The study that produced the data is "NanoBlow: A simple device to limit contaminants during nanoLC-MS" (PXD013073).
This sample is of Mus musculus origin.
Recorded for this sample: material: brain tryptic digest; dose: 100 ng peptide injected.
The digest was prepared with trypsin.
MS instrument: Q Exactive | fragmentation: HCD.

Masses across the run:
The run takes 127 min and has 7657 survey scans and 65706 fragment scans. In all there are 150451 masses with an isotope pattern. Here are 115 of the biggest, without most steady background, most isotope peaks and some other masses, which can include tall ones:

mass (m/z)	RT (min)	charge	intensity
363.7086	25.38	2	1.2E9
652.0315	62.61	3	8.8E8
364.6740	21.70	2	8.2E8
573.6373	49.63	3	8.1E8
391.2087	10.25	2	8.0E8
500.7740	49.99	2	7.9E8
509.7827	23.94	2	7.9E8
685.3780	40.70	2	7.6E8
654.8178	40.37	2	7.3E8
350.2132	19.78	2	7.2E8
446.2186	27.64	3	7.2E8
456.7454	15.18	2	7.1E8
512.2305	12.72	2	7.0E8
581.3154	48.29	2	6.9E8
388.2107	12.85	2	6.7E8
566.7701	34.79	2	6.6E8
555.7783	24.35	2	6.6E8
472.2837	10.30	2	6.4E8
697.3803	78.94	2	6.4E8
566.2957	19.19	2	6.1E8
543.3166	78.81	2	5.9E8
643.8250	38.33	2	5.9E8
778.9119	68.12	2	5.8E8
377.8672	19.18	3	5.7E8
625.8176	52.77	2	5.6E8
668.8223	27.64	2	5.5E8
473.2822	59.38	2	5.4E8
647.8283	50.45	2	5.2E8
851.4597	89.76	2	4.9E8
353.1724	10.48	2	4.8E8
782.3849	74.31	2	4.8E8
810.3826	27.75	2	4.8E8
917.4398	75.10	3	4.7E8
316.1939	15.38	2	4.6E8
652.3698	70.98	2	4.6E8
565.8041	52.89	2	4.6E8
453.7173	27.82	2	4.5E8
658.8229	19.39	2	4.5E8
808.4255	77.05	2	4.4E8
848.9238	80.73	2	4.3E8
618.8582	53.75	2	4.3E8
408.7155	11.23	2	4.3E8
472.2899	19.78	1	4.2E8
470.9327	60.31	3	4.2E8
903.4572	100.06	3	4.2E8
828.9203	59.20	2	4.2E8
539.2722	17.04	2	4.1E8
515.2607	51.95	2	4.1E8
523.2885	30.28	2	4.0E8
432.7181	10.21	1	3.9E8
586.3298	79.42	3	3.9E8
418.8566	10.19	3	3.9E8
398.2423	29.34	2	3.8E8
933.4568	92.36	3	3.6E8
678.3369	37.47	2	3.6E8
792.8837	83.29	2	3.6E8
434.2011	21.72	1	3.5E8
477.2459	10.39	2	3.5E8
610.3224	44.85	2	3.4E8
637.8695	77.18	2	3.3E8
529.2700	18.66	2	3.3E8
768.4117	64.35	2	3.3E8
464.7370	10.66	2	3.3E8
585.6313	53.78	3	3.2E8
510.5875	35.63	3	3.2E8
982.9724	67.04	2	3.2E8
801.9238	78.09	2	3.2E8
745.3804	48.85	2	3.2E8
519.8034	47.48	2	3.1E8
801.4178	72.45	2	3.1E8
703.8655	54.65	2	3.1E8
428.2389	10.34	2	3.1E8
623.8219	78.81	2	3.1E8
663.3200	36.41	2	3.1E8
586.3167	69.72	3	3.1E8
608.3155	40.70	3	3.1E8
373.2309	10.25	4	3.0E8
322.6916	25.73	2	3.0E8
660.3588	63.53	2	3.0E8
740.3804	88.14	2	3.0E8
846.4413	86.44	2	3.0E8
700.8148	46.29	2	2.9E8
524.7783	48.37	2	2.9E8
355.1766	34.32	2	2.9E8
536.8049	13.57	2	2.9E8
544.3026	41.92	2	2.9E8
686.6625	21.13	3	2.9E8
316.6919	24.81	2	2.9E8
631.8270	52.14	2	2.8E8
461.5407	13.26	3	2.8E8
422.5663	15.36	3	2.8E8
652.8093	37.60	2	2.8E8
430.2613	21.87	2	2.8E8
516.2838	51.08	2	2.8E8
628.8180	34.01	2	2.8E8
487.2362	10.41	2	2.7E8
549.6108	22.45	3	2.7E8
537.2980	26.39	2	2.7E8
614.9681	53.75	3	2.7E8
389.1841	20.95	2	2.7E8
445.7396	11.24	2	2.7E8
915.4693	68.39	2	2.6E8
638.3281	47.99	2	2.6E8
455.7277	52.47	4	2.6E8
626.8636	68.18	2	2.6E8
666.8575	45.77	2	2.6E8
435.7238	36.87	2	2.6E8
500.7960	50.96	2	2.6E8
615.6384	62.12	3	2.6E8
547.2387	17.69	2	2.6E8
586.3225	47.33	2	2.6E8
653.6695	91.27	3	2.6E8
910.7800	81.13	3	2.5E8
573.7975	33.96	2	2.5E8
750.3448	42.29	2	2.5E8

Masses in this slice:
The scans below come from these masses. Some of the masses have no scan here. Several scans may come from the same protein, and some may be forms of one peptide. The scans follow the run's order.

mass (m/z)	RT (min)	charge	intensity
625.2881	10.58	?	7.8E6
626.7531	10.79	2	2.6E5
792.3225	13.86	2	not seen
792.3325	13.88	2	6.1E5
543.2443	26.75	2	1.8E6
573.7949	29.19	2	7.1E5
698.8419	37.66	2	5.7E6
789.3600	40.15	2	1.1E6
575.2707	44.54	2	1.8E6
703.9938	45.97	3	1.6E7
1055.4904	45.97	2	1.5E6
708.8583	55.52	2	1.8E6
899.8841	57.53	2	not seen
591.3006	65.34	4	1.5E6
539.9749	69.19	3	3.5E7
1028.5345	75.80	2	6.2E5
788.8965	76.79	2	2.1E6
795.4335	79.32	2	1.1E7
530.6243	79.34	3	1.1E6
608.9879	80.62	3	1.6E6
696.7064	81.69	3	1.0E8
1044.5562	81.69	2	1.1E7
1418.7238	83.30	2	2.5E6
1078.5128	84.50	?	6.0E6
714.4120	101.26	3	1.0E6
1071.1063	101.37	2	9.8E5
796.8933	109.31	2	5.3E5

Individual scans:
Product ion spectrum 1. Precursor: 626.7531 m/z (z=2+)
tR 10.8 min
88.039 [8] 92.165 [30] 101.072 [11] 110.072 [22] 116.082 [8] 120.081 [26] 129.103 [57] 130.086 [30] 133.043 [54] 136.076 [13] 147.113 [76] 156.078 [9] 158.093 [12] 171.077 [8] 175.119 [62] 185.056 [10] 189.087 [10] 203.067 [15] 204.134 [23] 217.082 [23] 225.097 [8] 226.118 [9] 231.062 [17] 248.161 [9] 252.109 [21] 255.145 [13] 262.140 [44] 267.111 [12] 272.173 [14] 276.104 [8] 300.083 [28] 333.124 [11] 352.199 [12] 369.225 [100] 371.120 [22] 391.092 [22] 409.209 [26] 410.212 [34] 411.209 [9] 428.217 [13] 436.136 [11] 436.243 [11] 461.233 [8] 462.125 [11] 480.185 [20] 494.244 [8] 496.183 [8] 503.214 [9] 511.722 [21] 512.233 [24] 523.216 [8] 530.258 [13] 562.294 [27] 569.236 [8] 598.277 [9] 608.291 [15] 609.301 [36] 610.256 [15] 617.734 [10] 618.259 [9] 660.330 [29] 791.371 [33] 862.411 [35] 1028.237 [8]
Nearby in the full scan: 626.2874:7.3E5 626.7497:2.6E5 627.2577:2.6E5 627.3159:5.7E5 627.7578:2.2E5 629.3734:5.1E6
Rank 1: DDC(+57.02)AMSHTSTK
Certainty: 99%
Source protein: Disks large-associated protein 2 (Dlgap2, Q8BJ42)
Assigned peaks:
mz,ion
147.113,y(1) +K
248.161,y(2) +T
436.243,y(4) +TS
660.330,y(6) +SH
791.371,y(7) +M
862.411,y(8) +A
511.722,y(9)^2 +C(+57.02)
569.236,y(10)^2 +D
231.062,b(2) +DD
391.092,b(3) +C(+57.02)
462.125,b(4) +A
129.103,y(1)-H2O
130.086,y(1)-NH3
503.214,y(9)-NH3^2
88.039,a(1)
203.067,a(2)
110.072,immonium H
133.043,immonium C(cam)

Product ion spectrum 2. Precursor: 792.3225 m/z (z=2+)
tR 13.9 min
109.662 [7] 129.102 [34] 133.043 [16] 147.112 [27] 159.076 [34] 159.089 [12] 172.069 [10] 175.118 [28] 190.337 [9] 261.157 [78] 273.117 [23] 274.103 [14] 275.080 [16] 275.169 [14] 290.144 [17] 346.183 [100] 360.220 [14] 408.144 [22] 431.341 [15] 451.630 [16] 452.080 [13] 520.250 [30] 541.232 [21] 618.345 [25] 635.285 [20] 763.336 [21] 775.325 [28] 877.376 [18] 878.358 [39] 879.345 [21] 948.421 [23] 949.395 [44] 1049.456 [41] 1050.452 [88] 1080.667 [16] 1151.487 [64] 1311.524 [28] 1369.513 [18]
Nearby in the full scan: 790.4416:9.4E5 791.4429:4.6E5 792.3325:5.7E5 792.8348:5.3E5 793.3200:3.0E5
Rank 1: TGNC(+57.02)TTADQN(+0.98)C(+57.02)VNK
Certainty: 95%
Close rivals: TGNC(+57.02)TTADQ(+0.98)NC(+57.02)VNK [5%]
Same sequence; the site is what is uncertain.
Source protein: Potassium voltage-gated channel subfamily A member 1 (Kcna1, P16388)
Assigned peaks (top candidate):
mz,ion
147.112,y(1) +K
261.157,y(2) +N
360.220,y(3) +V
520.250,y(4) +C(+57.02)
635.285,y(5) +N(+0.98)
763.336,y(6) +Q
878.358,y(7) +D
949.395,y(8) +A
1050.452,y(9) +T
1151.487,y(10) +T
1311.524,y(11) +C(+57.02)
159.076,b(2) +TG
273.117,b(3) +N
129.102,y(1)-H2O
172.069,int. GN
275.080,int. NC(+57.02)
133.043,immonium C(cam)

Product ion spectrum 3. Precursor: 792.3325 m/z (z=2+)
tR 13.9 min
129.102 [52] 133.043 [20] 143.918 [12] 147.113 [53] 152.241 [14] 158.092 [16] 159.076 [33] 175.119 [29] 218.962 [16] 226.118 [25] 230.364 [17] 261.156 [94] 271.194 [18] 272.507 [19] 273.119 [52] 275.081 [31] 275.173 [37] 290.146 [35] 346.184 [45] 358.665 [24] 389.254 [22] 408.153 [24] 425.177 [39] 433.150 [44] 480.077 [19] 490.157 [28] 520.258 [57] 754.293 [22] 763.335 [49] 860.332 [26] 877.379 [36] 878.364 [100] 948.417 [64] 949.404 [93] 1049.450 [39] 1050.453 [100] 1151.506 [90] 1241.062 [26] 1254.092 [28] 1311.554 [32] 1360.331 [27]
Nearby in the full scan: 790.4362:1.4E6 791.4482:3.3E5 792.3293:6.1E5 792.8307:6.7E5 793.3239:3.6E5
The same precursor as scan 2 and at about the same time. Shared peaks include scan 2's y(1), y(2), y(4), y(6), y(7), y(8), y(9) and y(10).
Rank 1: TGNC(+57.02)TTADQN(+0.98)C(+57.02)VNK
Certainty: 80%
Close rivals: TGNC(+57.02)TTADQ(+0.98)NC(+57.02)VNK [15%]
Same sequence; the site is what is uncertain.
Source protein: Potassium voltage-gated channel subfamily A member 1 (Kcna1, P16388)
Assigned peaks (top candidate):
mz,ion
147.113,y(1) +K
261.156,y(2) +N
520.258,y(4) +C(+57.02)V
763.335,y(6) +QN(+0.98)
878.364,y(7) +D
949.404,y(8) +A
1050.453,y(9) +T
1151.506,y(10) +T
159.076,b(2) +TG
273.119,b(3) +N
433.150,b(4) +C(+57.02)
129.102,y(1)-H2O
275.081,int. NC(+57.02)
133.043,immonium C(cam)

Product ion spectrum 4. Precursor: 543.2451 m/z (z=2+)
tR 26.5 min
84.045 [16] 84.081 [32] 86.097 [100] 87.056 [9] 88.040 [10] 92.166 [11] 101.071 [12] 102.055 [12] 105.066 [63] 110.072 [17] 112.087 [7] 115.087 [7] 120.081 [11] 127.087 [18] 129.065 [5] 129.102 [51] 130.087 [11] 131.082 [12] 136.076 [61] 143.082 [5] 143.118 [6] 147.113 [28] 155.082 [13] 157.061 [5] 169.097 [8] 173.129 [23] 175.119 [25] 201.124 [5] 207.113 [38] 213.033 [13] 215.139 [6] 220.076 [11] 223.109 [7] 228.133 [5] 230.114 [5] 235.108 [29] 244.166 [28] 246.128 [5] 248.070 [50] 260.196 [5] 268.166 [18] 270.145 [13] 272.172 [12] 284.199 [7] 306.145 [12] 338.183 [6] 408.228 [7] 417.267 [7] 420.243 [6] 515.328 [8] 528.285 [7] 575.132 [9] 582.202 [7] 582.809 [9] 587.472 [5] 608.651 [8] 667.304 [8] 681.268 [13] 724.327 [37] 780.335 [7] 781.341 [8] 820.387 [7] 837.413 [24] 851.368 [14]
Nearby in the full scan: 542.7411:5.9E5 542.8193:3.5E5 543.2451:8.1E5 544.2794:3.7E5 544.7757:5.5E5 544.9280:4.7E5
Rank 1: AYAVVC(+57.02)DC(+57.02)K
Certainty: 99%
Source protein: Serine/threonine-protein kinase MRCK beta (Cdc42bpb, Q7TT50)
Assigned peaks:
mz,ion
147.113,y(1) +K
582.202,y(4) +C(+57.02)DC(+57.02)
681.268,y(5) +V
780.335,y(6) +V
851.368,y(7) +A
235.108,b(2) +AY
306.145,b(3) +A
129.102,y(1)-H2O
130.087,y(1)-NH3
207.113,a(2)
84.081,immonium K-NH3
88.040,immonium D
136.076,immonium Y

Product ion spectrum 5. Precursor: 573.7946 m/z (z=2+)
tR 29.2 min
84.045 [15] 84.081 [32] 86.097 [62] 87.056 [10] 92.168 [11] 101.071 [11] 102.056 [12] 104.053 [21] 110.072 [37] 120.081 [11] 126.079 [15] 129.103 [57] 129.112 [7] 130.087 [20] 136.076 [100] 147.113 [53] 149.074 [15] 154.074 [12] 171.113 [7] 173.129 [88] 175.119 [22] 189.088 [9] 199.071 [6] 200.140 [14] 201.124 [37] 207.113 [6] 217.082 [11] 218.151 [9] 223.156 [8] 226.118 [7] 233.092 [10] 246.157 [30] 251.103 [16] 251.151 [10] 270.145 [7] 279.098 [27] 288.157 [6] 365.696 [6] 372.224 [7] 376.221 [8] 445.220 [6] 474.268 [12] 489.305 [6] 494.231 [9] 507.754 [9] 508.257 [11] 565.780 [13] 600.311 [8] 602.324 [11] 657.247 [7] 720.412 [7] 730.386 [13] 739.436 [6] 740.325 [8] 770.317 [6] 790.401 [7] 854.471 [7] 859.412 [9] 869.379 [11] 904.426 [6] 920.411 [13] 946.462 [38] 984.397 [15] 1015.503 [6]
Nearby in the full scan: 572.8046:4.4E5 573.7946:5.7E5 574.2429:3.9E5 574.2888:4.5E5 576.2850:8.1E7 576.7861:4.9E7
Rank 1: SLSEQQLDAR
Certainty: 99%
Source protein: Sorting nexin-27 (Snx27, Q3UHD6)
Assigned peaks:
mz,ion
175.119,y(1) +R
246.157,y(2) +A
474.268,y(4) +LD
602.324,y(5) +Q
730.386,y(6) +Q
365.696,y(6)^2
946.462,y(8) +SE
201.124,b(2) +SL
288.157,b(3) +S
270.145,b(3)-H2O
173.129,a(2)
84.045,immonium E-H2O
86.097,immonium L/I
101.071,immonium Q
102.056,immonium E

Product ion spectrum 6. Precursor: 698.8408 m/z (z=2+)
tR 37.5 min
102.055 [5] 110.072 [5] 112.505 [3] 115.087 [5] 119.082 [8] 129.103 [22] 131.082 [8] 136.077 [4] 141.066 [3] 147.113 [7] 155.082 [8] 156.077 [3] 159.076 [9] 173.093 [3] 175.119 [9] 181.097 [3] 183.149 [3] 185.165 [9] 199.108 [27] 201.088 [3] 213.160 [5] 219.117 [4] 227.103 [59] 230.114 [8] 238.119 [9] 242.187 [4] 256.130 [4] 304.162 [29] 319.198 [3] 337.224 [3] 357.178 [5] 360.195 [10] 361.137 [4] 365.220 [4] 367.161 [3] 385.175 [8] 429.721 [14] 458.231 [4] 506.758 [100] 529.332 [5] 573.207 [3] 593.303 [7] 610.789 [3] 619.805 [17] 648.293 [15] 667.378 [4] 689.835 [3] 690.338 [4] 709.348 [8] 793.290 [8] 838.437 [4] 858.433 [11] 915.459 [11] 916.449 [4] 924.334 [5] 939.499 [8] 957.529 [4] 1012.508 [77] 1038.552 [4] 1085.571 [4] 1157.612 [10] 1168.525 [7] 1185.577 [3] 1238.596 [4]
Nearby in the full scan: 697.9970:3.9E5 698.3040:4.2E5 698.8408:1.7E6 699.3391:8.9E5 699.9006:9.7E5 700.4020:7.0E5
Rank 1: GTPEPGPLGATDER
Certainty: 99%
Source protein: Aspartyl aminopeptidase (Dnpep, Q9Z2W0)
Assigned peaks:
mz,ion
175.119,y(1) +R
304.162,y(2) +E
648.293,y(6)
858.433,y(8) +PL
429.721,y(8)^2
915.459,y(9) +G
458.231,y(9)^2
1012.508,y(10) +P
506.758,y(10)^2
1238.596,y(12) +PE
619.805,y(12)^2
159.076,b(2) +GT
256.130,b(3) +P
385.175,b(4) +E
141.066,b(2)-H2O
238.119,b(3)-H2O
367.161,b(4)-H2O
131.082,a(2)
357.178,a(4)
689.835,parent-H2O^2
155.082,int. PG
173.093,int. AT
181.097,int. TP-H2O
199.108,int. TP
227.103,int. PE
230.114,int. GAT
365.220,int. PGPL
102.055,immonium E
690.338,parent-H2O^2 iso1

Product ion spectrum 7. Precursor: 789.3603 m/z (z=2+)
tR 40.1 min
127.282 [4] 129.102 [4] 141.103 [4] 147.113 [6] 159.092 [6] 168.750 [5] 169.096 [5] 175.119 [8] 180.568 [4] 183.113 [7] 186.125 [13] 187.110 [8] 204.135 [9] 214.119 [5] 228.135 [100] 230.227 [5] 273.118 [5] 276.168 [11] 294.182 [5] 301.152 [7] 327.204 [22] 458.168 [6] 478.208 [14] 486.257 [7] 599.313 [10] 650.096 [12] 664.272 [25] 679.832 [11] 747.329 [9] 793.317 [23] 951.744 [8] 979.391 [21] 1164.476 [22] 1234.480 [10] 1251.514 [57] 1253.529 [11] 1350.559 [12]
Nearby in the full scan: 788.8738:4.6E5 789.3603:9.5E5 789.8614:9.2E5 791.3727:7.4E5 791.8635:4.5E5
Rank 1: INVSGQWEGEC(+57.02)NGK
Certainty: 99%
Source protein: Adapter molecule crk (Crk, Q64010)
Assigned peaks:
mz,ion
147.113,y(1) +K
204.135,y(2) +G
478.208,y(4) +C(+57.02)N
664.272,y(6) +GE
793.317,y(7) +E
979.391,y(8) +W
1164.476,y(10) +GQ
1251.514,y(11) +S
228.135,b(2) +IN
327.204,b(3) +V
599.313,b(6) +SGQ
129.102,y(1)-H2O
186.125,y(2)-H2O
187.110,y(2)-NH3
301.152,y(3)-NH3
1234.480,y(11)-NH3
214.119,int. NV
273.118,int. SGQ
159.092,immonium W

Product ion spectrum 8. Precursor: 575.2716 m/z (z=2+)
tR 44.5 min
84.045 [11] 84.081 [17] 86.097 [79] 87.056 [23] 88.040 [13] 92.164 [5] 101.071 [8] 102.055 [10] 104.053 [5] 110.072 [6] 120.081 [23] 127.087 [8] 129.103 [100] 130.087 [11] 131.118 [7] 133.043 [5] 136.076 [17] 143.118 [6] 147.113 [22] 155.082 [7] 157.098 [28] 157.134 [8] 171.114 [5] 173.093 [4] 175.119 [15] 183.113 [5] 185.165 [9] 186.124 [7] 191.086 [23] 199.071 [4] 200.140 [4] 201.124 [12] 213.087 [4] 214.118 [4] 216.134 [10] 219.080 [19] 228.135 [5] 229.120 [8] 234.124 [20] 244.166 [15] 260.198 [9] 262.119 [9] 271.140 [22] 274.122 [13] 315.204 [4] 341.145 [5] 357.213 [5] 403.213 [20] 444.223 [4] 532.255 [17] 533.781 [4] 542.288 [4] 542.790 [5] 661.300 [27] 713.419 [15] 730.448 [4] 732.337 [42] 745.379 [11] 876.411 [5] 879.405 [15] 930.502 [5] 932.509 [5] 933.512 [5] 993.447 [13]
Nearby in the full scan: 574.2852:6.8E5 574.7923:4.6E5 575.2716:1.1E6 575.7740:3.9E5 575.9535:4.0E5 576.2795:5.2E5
Rank 1: GVNFAEEPMR
Certainty: 99%
Source protein: cAMP-dependent protein kinase type II-beta regulatory subunit (Prkar2b, P31324)
Assigned peaks:
mz,ion
175.119,y(1) +R
403.213,y(3) +PM
532.255,y(4) +E
661.300,y(5) +E
732.337,y(6) +A
879.405,y(7) +F
993.447,y(8) +N
157.098,b(2) +GV
271.140,b(3) +N
129.103,a(2)
84.045,immonium E-H2O
87.056,immonium N
102.055,immonium E
104.053,immonium M
120.081,immonium F

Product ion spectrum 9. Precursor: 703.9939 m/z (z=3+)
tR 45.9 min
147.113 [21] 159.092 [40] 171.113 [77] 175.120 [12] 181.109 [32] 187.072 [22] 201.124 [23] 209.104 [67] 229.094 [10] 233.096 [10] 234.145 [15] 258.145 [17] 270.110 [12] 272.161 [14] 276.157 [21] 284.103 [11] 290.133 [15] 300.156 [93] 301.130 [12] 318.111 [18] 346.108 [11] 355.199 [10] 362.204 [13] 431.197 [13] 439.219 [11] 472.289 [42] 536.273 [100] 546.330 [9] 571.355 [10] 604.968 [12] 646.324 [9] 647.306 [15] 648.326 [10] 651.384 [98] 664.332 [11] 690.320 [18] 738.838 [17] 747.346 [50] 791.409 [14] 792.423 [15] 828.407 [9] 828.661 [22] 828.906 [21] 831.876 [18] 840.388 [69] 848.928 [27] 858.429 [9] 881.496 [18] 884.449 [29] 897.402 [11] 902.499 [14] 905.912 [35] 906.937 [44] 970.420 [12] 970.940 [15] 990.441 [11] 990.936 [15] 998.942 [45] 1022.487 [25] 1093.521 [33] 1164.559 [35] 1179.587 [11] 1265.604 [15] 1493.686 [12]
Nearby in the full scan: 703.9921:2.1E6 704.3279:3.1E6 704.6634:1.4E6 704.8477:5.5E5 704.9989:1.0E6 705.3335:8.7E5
Rank 1: LGEMWNNTAADDKQPYEK
Certainty: 99%
Source protein: High mobility group protein B1 (Hmgb1, P63158)
Assigned peaks:
mz,ion
147.113,y(1) +K
276.157,y(2) +E
439.219,y(3) +Y
536.273,y(4) +P
664.332,y(5) +Q
792.423,y(6) +K
1022.487,y(8) +DD
1093.521,y(9) +A
1164.559,y(10) +A
1265.604,y(11) +T
1493.686,y(13) +NN
747.346,y(13)^2
840.388,y(14)^2 +W
905.912,y(15)^2 +M
998.942,y(17)^2 +GE
171.113,b(2) +LG
300.156,b(3) +E
431.197,b(4) +M
258.145,y(2)-H2O
646.324,y(5)-H2O
647.306,y(5)-NH3
738.838,y(13)-NH3^2
831.876,y(14)-NH3^2
897.402,y(15)-NH3^2
272.161,a(3)
187.072,int. GE
229.094,int. NN
301.130,int. WN
318.111,int. GEM
159.092,immonium W

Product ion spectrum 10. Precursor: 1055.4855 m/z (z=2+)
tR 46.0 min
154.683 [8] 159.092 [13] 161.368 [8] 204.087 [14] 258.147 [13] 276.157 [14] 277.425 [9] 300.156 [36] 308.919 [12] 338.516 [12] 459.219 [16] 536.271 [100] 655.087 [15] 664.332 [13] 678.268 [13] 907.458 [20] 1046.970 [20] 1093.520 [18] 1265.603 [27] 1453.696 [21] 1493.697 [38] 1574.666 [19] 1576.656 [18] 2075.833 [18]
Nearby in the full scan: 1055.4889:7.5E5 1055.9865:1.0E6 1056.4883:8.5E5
Same neutral mass as scan 9, at another charge and at about the same time. Recurring here: scan 9's b(3), y(2), y(4), y(5), y(9), y(11) and y(13).
Rank 1: LGEMWNNTAADDKQPYEK
Certainty: 90%
Source protein: High mobility group protein B1 (Hmgb1, P63158)
Assigned peaks:
mz,ion
276.157,y(2) +EK
536.271,y(4) +PY
664.332,y(5) +Q
907.458,y(7) +DK
1093.520,y(9) +AD
1265.603,y(11) +TA
1493.697,y(13) +NN
300.156,b(3) +LGE
1574.666,b(14)
258.147,y(2)-H2O
1046.970,parent-NH3^2
159.092,immonium W

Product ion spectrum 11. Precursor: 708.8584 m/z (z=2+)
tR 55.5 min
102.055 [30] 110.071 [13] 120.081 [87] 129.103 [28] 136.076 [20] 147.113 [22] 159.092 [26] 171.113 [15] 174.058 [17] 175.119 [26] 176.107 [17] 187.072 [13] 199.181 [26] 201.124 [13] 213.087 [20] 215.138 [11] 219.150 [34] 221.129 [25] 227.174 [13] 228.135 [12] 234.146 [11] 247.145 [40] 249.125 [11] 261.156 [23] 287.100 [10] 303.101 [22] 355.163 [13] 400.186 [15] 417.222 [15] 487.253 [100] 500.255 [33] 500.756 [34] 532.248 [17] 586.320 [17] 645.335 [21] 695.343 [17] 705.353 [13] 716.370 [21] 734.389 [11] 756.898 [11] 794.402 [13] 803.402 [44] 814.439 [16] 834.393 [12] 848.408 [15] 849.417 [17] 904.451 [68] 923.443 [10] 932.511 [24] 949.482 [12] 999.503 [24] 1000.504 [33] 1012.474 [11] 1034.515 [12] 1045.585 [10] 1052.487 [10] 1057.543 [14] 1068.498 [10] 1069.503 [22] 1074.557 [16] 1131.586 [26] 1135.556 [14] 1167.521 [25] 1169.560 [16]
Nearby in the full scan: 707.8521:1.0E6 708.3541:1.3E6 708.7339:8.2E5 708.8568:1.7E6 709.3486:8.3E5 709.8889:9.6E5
Rank 1: GDIGGLTSALDNQR
Certainty: 99%
Source protein: Voltage-dependent R-type calcium channel subunit alpha-1E (Cacna1e, Q61290)
Assigned peaks:
mz,ion
175.119,y(1) +R
417.222,y(3) +NQ
532.248,y(4) +D
645.335,y(5) +L
716.370,y(6) +A
803.402,y(7) +S
904.451,y(8) +T
1074.557,y(10) +GL
1131.586,y(11) +G
400.186,b(5)
1000.504,b(11)
500.756,y(9)-NH3^2
1057.543,y(10)-NH3
228.135,int. IGG

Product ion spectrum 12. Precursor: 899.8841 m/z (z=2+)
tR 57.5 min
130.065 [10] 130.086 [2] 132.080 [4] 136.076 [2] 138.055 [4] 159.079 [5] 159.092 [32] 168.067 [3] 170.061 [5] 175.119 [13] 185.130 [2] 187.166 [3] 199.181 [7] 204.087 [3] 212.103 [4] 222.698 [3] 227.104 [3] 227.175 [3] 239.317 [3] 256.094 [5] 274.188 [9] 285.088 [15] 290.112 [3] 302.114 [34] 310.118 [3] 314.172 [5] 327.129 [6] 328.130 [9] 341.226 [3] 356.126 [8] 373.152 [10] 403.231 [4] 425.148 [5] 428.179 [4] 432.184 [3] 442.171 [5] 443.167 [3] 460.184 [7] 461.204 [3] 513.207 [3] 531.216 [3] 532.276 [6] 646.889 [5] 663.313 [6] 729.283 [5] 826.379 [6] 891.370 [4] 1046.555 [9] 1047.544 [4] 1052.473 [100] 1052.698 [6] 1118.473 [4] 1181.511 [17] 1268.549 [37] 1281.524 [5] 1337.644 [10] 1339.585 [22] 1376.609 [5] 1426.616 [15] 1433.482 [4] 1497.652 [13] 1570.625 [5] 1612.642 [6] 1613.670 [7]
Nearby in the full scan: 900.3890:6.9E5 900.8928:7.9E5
Rank 1: WDASASEPEYMEEVR
Certainty: 99%
Source protein: Mitofusin-2 (Mfn2, Q80U63)
Assigned peaks:
mz,ion
175.119,y(1) +R
274.188,y(2) +V
403.231,y(3) +E
532.276,y(4) +E
663.313,y(5) +M
826.379,y(6) +Y
1052.473,y(8) +PE
1181.511,y(9) +E
1268.549,y(10) +S
1339.585,y(11) +A
1426.616,y(12) +S
1497.652,y(13) +A
302.114,b(2) +WD
373.152,b(3) +A
460.184,b(4) +S
531.216,b(5) +A
442.171,b(4)-H2O
513.207,b(5)-H2O
729.283,b(7)-H2O
891.370,parent-NH3^2
227.104,int. EP
136.076,immonium Y
159.092,immonium W

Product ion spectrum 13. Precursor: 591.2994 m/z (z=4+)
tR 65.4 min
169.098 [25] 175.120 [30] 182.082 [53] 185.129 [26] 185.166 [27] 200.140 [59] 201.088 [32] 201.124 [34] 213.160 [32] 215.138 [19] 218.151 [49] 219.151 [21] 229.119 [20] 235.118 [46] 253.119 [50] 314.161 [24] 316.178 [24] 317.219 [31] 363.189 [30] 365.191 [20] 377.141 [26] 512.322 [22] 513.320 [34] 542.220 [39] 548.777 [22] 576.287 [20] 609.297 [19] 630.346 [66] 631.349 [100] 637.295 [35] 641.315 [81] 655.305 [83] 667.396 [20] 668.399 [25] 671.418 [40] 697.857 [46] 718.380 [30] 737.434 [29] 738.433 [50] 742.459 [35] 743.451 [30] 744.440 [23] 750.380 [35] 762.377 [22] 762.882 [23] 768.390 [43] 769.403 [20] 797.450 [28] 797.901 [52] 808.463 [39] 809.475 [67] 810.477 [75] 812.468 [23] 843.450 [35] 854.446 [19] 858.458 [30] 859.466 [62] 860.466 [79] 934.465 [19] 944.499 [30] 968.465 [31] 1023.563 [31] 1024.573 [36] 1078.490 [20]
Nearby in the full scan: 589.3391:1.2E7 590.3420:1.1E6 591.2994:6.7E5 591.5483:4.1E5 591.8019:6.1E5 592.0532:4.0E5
Rank 1: HPC(+57.02)FIIAEIGQNHQGDIDVAK
Certainty: 99%
Source protein: N-acetylneuraminate-9-phosphate synthase (Nans, Q99J77)
Assigned peaks:
mz,ion
218.151,y(2) +AK
317.219,y(3) +V
548.777,y(10)^2
641.315,y(12)^2 +GQ
697.857,y(13)^2 +I
762.377,y(14)^2 +E
797.901,y(15)^2 +A
854.446,y(16)^2 +I
235.118,b(2) +HP
542.220,b(4) +C(+57.02)F
655.305,b(5) +I
768.390,b(6) +I
968.465,b(8) +AE
200.140,y(2)-H2O
201.124,y(2)-NH3
377.141,b(3)-H2O
637.295,b(5)-H2O
750.380,b(6)-H2O
762.882,y(14)^2 iso1

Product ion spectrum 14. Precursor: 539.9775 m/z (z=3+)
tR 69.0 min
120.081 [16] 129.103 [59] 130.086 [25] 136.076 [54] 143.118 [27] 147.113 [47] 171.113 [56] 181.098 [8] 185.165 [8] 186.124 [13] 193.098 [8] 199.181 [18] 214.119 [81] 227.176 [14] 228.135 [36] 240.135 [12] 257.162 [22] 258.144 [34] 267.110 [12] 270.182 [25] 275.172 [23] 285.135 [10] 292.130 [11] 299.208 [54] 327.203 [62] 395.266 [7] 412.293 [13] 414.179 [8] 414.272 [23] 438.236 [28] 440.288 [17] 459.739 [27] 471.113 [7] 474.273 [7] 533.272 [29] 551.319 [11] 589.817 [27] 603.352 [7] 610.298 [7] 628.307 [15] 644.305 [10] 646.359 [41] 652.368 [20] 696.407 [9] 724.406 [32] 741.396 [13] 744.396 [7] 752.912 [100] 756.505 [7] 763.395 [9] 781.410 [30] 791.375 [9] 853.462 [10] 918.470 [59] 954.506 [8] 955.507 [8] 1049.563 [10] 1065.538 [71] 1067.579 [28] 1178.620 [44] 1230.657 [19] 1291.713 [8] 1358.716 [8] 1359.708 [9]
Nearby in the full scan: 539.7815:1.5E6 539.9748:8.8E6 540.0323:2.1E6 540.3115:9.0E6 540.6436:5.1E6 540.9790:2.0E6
Rank 1: IGGVILFHETLYQK
Certainty: 99%
Source protein: Fructose-bisphosphate aldolase A (Aldoa, P05064) (or a close relative)
Assigned peaks:
mz,ion
147.113,y(1) +K
275.172,y(2) +Q
438.236,y(3) +Y
551.319,y(4) +L
652.368,y(5) +T
781.410,y(6) +E
918.470,y(7) +H
459.739,y(7)^2
1065.538,y(8) +F
533.272,y(8)^2
1178.620,y(9) +L
589.817,y(9)^2
1291.713,y(10) +I
646.359,y(10)^2
724.406,y(12)^2 +GV
752.912,y(13)^2 +G
171.113,b(2) +IG
228.135,b(3) +G
327.203,b(4) +V
440.288,b(5) +I
129.103,y(1)-H2O
130.086,y(1)-NH3
257.162,y(2)-H2O
258.144,y(2)-NH3
763.395,y(6)-H2O
744.396,y(13)-NH3^2
143.118,a(2)
299.208,a(4)
412.293,a(5)
199.181,int. IL-CO
214.119,int. GGV
227.176,int. IL
267.110,int. HE
270.182,int. GVI
285.135,int. FH
292.130,int. YQ
414.179,int. FHE
120.081,immonium F
136.076,immonium Y

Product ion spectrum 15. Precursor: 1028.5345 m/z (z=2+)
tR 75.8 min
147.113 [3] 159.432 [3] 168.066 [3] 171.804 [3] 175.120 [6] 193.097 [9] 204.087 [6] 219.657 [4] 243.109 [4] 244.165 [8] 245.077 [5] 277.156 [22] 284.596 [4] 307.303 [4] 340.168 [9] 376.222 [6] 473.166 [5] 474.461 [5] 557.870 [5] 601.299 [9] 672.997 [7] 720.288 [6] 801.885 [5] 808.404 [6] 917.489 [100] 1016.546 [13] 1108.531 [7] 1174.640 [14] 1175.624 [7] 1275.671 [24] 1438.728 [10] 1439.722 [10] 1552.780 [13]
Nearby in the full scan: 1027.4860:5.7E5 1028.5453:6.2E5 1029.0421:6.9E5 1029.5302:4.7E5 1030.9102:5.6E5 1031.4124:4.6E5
Rank 1: LYVQNYTSAVPGTC(+57.02)LTIR
Certainty: 99%
Source protein: Sorting nexin-27 (Snx27, Q3UHD6)
Assigned peaks:
mz,ion
175.120,y(1) +R
917.489,y(8)
1016.546,y(9) +V
1174.640,y(11) +SA
1275.671,y(12) +T
1438.728,y(13) +Y
1552.780,y(14) +N
277.156,b(2) +LY
376.222,b(3) +V
601.299,b(5)-NH3
243.109,int. QN
1439.722,y(13) iso1

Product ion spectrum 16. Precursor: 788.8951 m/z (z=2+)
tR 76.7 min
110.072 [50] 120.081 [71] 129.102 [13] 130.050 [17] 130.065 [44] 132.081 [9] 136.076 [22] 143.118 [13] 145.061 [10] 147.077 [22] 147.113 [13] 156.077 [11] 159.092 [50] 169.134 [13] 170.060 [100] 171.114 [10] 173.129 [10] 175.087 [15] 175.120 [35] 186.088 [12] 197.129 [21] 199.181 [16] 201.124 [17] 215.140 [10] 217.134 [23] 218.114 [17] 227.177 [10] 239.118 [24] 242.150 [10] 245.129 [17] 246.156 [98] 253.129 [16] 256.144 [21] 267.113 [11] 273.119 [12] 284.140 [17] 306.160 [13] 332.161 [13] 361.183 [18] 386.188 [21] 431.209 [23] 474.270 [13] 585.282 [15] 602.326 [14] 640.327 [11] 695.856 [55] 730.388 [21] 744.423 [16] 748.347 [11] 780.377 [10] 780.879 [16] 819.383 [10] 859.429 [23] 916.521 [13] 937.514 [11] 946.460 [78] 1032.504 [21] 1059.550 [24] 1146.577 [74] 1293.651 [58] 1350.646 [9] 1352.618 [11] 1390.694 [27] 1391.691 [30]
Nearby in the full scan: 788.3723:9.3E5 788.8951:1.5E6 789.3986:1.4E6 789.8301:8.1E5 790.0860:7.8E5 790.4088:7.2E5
Relative to scan 5, this peptide measures about 430.20 Da heavier. Shared peaks include scan 5's y(1), y(2), y(4), y(5), y(6) and y(8).
Rank 1: WPFSLSEQQLDAR
Certainty: 99%
Source protein: Sorting nexin-27 (Snx27, Q3UHD6)
Assigned peaks:
mz,ion
175.120,y(1) +R
246.156,y(2) +A
361.183,y(3) +D
474.270,y(4) +L
602.326,y(5) +Q
730.388,y(6) +Q
859.429,y(7) +E
946.460,y(8) +S
1059.550,y(9) +L
1146.577,y(10) +S
1293.651,y(11) +F
1390.694,y(12) +P
695.856,y(12)^2
284.140,b(2) +WP
431.209,b(3) +F
256.144,a(2)
780.377,parent-NH3^2
173.129,int. SL-CO
201.124,int. SL
217.134,int. PF-CO
242.150,int. QL
245.129,int. PF
332.161,int. PFS
120.081,immonium F
159.092,immonium W
780.879,parent-NH3^2 iso1
1391.691,y(12) iso1

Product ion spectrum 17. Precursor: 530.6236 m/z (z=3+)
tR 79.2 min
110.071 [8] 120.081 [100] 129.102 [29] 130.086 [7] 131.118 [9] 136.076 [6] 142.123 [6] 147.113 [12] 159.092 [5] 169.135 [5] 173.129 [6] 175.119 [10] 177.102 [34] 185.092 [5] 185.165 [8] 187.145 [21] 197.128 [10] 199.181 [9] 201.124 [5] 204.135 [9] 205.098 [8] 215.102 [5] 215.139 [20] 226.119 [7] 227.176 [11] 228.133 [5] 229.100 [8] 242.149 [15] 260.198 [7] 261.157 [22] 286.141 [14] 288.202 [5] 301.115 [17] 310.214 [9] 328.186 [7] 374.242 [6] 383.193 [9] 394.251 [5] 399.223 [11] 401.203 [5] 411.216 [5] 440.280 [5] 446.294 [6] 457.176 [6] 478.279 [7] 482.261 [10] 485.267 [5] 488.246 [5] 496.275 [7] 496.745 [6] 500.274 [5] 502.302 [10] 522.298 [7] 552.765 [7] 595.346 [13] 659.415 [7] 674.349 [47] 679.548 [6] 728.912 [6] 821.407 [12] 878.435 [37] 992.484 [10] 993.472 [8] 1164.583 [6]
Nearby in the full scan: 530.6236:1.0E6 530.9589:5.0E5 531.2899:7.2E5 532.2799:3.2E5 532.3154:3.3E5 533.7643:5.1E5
Rank 1: LTIVDAVGFGDQINK
Certainty: 99%
Source protein: Septin-8 (Septin8, Q8CHH9)
Assigned peaks:
mz,ion
147.113,y(1) +K
261.157,y(2) +N
374.242,y(3) +I
502.302,y(4) +Q
674.349,y(6) +GD
821.407,y(7) +F
411.216,y(7)^2
878.435,y(8) +G
215.139,b(2) +LT
129.102,y(1)-H2O
130.086,y(1)-NH3
485.267,y(4)-NH3
197.128,b(2)-H2O
310.214,b(3)-H2O
595.346,b(6)-H2O
187.145,a(2)
177.102,int. GF-CO
205.098,int. GF
215.102,int. VD
228.133,int. IN
242.149,int. QI
286.141,int. VDA
301.115,int. GDQ
328.186,int. IVD
399.223,int. IVDA
120.081,immonium F

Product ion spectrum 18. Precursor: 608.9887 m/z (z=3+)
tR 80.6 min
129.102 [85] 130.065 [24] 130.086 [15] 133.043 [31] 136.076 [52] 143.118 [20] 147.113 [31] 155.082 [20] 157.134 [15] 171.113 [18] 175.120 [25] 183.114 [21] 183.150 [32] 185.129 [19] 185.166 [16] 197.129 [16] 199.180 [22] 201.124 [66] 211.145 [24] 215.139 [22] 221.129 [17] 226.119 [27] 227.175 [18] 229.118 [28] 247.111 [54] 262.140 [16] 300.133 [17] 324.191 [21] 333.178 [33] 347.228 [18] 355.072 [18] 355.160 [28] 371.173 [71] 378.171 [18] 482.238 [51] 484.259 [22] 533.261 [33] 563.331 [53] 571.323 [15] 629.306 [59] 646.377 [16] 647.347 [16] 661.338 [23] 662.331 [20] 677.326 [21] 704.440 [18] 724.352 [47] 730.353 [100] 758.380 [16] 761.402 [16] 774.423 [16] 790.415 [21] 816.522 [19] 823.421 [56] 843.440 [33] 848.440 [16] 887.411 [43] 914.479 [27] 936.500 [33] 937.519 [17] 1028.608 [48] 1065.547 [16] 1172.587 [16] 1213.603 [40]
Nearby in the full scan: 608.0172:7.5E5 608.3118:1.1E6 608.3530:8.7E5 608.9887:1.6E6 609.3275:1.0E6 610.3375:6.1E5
Rank 1: C(+57.02)PLLKPW(+15.99)ALTFSYGR
Certainty: 70%
Close rivals: C(+57.02)PLLKP(+15.99)WALTFSYGR [5%]
Same sequence; the site is what is uncertain.
Source protein: Fructose-bisphosphate aldolase A (Aldoa, P05064), if the peptide is right
Assigned peaks (top candidate):
mz,ion
175.120,y(1) +R
482.238,y(4) +SYG
629.306,y(5) +F
730.353,y(6) +T
843.440,y(7) +L
914.479,y(8) +A
1213.603,y(10) +PW(+15.99)
371.173,b(3) +C(+57.02)PL
484.259,b(4) +L
133.043,a(1)
136.076,immonium Y

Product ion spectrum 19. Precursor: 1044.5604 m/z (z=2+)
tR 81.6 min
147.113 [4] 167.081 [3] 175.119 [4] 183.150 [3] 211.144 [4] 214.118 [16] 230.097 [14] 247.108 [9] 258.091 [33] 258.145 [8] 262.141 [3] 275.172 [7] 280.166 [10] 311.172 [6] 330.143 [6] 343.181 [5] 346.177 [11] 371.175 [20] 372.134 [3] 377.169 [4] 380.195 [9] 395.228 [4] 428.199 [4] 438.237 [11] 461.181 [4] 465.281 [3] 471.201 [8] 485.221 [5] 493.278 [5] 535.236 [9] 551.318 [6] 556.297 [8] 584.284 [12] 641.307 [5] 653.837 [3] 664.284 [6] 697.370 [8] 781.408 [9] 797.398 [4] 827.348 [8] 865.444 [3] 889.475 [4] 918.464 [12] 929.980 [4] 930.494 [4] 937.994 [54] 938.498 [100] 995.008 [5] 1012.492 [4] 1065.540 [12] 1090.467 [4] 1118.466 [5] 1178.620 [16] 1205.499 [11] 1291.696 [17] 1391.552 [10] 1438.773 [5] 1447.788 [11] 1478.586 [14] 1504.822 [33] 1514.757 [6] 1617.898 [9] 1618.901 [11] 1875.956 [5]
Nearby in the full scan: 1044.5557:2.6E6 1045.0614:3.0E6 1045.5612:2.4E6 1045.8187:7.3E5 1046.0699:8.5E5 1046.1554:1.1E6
Against scan 14, this peptide measures about 470.20 Da heavier. Shared peaks include scan 14's y(2), y(3), y(4), y(6), y(7), y(8), y(9) and y(10). Shifted by that mass: that scan's b(2) to 641.307 (b(6) here), b(4) to 797.398 (b(8) here).
Rank 1: VNPC(+57.02)IGGVILFHETLYQK
Certainty: 99%
Source protein: Fructose-bisphosphate aldolase A (Aldoa, P05064)
Assigned peaks:
mz,ion
147.113,y(1) +K
275.172,y(2) +Q
438.237,y(3) +Y
551.318,y(4) +L
781.408,y(6) +ET
918.464,y(7) +H
1065.540,y(8) +F
1178.620,y(9) +L
1291.696,y(10) +I
1447.788,y(12) +GV
1504.822,y(13) +G
1617.898,y(14) +I
889.475,y(15)^2 +C(+57.02)
937.994,y(16)^2 +P
995.008,y(17)^2 +N
214.118,b(2) +VN
311.172,b(3) +P
471.201,b(4) +C(+57.02)
584.284,b(5) +I
641.307,b(6) +G
797.398,b(8) +GV
258.145,y(2)-NH3
230.097,int. PC(+57.02)-CO
258.091,int. PC(+57.02)
371.175,int. PC(+57.02)I
372.134,int. NPC(+57.02)
485.221,int. NPC(+57.02)I
938.498,y(16)^2 iso1
1618.901,y(14) iso1

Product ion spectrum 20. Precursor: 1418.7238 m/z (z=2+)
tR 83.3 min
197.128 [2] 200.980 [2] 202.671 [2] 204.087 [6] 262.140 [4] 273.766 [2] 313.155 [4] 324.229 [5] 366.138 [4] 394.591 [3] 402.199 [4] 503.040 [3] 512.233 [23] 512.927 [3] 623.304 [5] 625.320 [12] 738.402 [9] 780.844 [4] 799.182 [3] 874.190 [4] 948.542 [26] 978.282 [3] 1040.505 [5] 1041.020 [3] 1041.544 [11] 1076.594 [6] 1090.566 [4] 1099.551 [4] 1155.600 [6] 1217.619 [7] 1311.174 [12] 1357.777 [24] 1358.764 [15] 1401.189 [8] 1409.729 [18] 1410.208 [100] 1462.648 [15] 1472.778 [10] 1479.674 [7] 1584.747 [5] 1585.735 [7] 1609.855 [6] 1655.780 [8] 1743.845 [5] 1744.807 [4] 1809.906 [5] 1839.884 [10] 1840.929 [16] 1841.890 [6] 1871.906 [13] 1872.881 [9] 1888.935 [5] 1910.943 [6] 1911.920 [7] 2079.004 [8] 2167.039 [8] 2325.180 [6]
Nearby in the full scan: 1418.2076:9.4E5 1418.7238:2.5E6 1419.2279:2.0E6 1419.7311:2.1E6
Rank 1: QSPVDIDTATAQHDPALQPLLISYDK
Certainty: 99%
Source protein: Carbonic anhydrase 2 (Ca2, P00920)
Assigned peaks:
mz,ion
262.140,y(2) +DK
512.233,y(4) +SY
625.320,y(5) +I
738.402,y(6) +L
948.542,y(8) +PL
1076.594,y(9) +Q
1357.777,y(12) +PAL
1472.778,y(13) +D
1609.855,y(14) +H
1041.544,y(19)^2
1155.600,y(21)^2 +ID
1311.174,y(24)^2 +PVD
313.155,b(3) +QSP
1479.674,b(14)
2325.180,b(22)
1090.566,y(20)-NH3^2
623.304,b(6)-NH3
1462.648,b(14)-NH3
1743.845,b(17)-NH3
1871.906,b(18)-NH3
1041.020,b(20)-H2O^2
1409.729,parent-H2O^2
1410.208,parent-NH3^2
197.128,int. PV
324.229,int. PLL

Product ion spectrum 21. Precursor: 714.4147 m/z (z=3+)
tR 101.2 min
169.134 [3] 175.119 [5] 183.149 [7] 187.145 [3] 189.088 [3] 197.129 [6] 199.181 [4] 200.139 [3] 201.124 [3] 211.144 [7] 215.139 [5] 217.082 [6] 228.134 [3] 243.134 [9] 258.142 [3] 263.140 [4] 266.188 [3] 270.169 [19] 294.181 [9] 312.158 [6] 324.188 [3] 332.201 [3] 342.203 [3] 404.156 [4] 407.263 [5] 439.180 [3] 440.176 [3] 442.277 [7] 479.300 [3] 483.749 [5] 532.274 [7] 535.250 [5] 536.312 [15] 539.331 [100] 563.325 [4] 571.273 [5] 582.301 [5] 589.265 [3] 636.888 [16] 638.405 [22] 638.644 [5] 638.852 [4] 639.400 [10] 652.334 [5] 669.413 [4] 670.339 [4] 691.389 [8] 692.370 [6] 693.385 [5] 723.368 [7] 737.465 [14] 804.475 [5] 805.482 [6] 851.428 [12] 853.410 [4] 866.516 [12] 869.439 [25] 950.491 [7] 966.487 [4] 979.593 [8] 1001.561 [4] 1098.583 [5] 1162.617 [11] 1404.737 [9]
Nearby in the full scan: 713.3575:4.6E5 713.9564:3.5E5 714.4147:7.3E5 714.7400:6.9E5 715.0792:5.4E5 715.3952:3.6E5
Rank 1: EGPSSIVQAPPVLEVVPPLGR
Certainty: 90%
Source protein: Cdc42 effector protein 4 (Cdc42ep4, Q9JM96)
Assigned peaks:
mz,ion
175.119,y(1) +R
442.277,y(4) +PLG
539.331,y(5) +P
270.169,y(5)^2
638.405,y(6) +V
737.465,y(7) +V
866.516,y(8) +E
979.593,y(9) +L
636.888,y(12)^2 +PPV
571.273,b(6)
670.339,b(7) +V
869.439,b(9) +QA
966.487,b(10) +P
1162.617,b(12) +PV
1404.737,b(14) +LE
440.176,b(5)-H2O
652.334,b(7)-H2O
851.428,b(9)-H2O
169.134,int. PV-CO
183.149,int. PL-CO
197.129,int. PV
200.139,int. VQ-CO
201.124,int. SI
211.144,int. PL
215.139,int. LE-CO
228.134,int. VQ
243.134,int. LE
294.181,int. PPV
342.203,int. VLE
407.263,int. PPVL
536.312,int. PPVLE

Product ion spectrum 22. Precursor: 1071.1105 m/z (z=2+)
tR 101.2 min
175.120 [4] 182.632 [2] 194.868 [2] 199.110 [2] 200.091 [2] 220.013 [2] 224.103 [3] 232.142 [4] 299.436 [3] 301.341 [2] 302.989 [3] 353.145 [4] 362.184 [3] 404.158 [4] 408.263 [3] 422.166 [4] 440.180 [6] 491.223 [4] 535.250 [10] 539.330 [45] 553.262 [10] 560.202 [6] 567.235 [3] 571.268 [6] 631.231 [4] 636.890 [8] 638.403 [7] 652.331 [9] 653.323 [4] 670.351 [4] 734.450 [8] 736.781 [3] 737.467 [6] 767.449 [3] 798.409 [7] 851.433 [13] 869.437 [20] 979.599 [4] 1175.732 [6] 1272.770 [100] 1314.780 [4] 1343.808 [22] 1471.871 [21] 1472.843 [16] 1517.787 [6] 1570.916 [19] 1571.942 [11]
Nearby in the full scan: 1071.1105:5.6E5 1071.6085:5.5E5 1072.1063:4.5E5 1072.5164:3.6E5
The same neutral mass as scan 21, in a different charge state and at about the same time. The peaks in common include scan 21's b(7), b(9), y(1), y(5), y(6), y(7), y(9) and y(12)^2.
Rank 1: EGPSSIVQAPPVLEVVPPLGR
Certainty: 99%
Source protein: Cdc42 effector protein 4 (Cdc42ep4, Q9JM96)
Assigned peaks:
mz,ion
175.120,y(1) +R
232.142,y(2) +G
539.330,y(5) +PPL
638.403,y(6) +V
737.467,y(7) +V
979.599,y(9) +LE
1175.732,y(11) +PV
1272.770,y(12) +P
636.890,y(12)^2
1343.808,y(13) +A
1471.871,y(14) +Q
1570.916,y(15) +V
571.268,b(6)
670.351,b(7) +V
798.409,b(8) +Q
869.437,b(9) +A
353.145,b(4)-H2O
440.180,b(5)-H2O
553.262,b(6)-H2O
652.331,b(7)-H2O
851.433,b(9)-H2O

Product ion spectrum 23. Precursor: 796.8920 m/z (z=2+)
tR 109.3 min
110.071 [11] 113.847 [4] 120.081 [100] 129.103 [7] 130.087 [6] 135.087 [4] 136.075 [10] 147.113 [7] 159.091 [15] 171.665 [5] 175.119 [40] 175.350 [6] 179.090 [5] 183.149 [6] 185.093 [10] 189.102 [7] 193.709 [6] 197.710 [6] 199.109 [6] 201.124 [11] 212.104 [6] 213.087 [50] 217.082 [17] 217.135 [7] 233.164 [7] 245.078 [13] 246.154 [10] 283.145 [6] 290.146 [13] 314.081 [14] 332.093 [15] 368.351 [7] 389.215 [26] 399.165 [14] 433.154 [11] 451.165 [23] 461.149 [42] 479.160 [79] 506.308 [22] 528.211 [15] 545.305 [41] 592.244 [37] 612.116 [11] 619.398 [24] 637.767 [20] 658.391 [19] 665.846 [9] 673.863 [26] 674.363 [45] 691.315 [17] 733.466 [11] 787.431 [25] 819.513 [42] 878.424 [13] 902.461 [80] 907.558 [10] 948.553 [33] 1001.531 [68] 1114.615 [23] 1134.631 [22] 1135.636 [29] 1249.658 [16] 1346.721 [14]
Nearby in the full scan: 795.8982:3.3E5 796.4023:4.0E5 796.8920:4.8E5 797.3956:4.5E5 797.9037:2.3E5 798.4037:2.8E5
Rank 1: C(+39.99)TSFLVDELGVVDR
Certainty: 70%
Source protein: Mitofusin-2 (Mfn2, Q80U63), if the peptide is right
Assigned peaks:
mz,ion
175.119,y(1) +R
290.146,y(2) +D
389.215,y(3) +V
545.305,y(5) +GV
658.391,y(6) +L
787.431,y(7) +E
902.461,y(8) +D
1001.531,y(9) +V
1114.615,y(10) +L
332.093,b(3) +C(+39.99)TS
479.160,b(4) +F
592.244,b(5) +L
691.315,b(6) +V
314.081,b(3)-H2O
461.149,b(4)-H2O
451.165,a(4)
217.082,int. DE-CO
245.078,int. DE
120.081,immonium F

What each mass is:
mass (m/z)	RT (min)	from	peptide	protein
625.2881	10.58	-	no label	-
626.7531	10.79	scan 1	DDC(+57.02)AMSHTSTK	Dlgap2
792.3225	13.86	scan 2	TGNC(+57.02)TTADQN(+0.98)C(+57.02)VNK (site uncertain)	Kcna1
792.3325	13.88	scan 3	TGNC(+57.02)TTADQN(+0.98)C(+57.02)VNK (site uncertain)	Kcna1
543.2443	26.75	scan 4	AYAVVC(+57.02)DC(+57.02)K	Cdc42bpb
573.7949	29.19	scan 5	SLSEQQLDAR	Snx27
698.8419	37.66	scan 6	GTPEPGPLGATDER	Dnpep
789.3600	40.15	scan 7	INVSGQWEGEC(+57.02)NGK	Crk
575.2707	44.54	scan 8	GVNFAEEPMR	Prkar2b
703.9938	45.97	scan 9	LGEMWNNTAADDKQPYEK	Hmgb1
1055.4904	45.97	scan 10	LGEMWNNTAADDKQPYEK	Hmgb1
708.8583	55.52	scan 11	GDIGGLTSALDNQR	Cacna1e
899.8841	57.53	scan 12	WDASASEPEYMEEVR	Mfn2
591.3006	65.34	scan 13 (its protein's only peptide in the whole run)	HPC(+57.02)FIIAEIGQNHQGDIDVAK	Nans (rests on one peptide)
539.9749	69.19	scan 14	IGGVILFHETLYQK	Aldoa (or a close relative)
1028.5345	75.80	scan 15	LYVQNYTSAVPGTC(+57.02)LTIR	Snx27
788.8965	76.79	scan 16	WPFSLSEQQLDAR	Snx27
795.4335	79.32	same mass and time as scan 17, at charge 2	LTIVDAVGFGDQINK	Septin8
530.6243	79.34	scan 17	LTIVDAVGFGDQINK	Septin8
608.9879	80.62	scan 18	C(+57.02)PLLKPW(+15.99)ALTFSYGR (uncertain)	Aldoa, if the peptide is right
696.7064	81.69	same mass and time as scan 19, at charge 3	VNPC(+57.02)IGGVILFHETLYQK	Aldoa
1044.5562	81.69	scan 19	VNPC(+57.02)IGGVILFHETLYQK	Aldoa
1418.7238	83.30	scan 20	QSPVDIDTATAQHDPALQPLLISYDK	Ca2
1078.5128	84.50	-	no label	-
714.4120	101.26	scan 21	EGPSSIVQAPPVLEVVPPLGR	Cdc42ep4
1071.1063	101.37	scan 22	EGPSSIVQAPPVLEVVPPLGR	Cdc42ep4
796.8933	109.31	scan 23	C(+39.99)TSFLVDELGVVDR (uncertain)	Mfn2, if the peptide is right

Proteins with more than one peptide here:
- Scans 5, 15 and 16: 3 peptides of Sorting nexin-27 (Snx27, Q3UHD6). These scans cover residues 221-233 and 339-356 of its 539 residues.
- Scans 14 and 19: 2 peptides of Fructose-bisphosphate aldolase A (Aldoa, P05064). These scans cover residues 70-87 of its 364 residues. 1 of the peptides could also come from a close relative. Scan 18 may belong here too.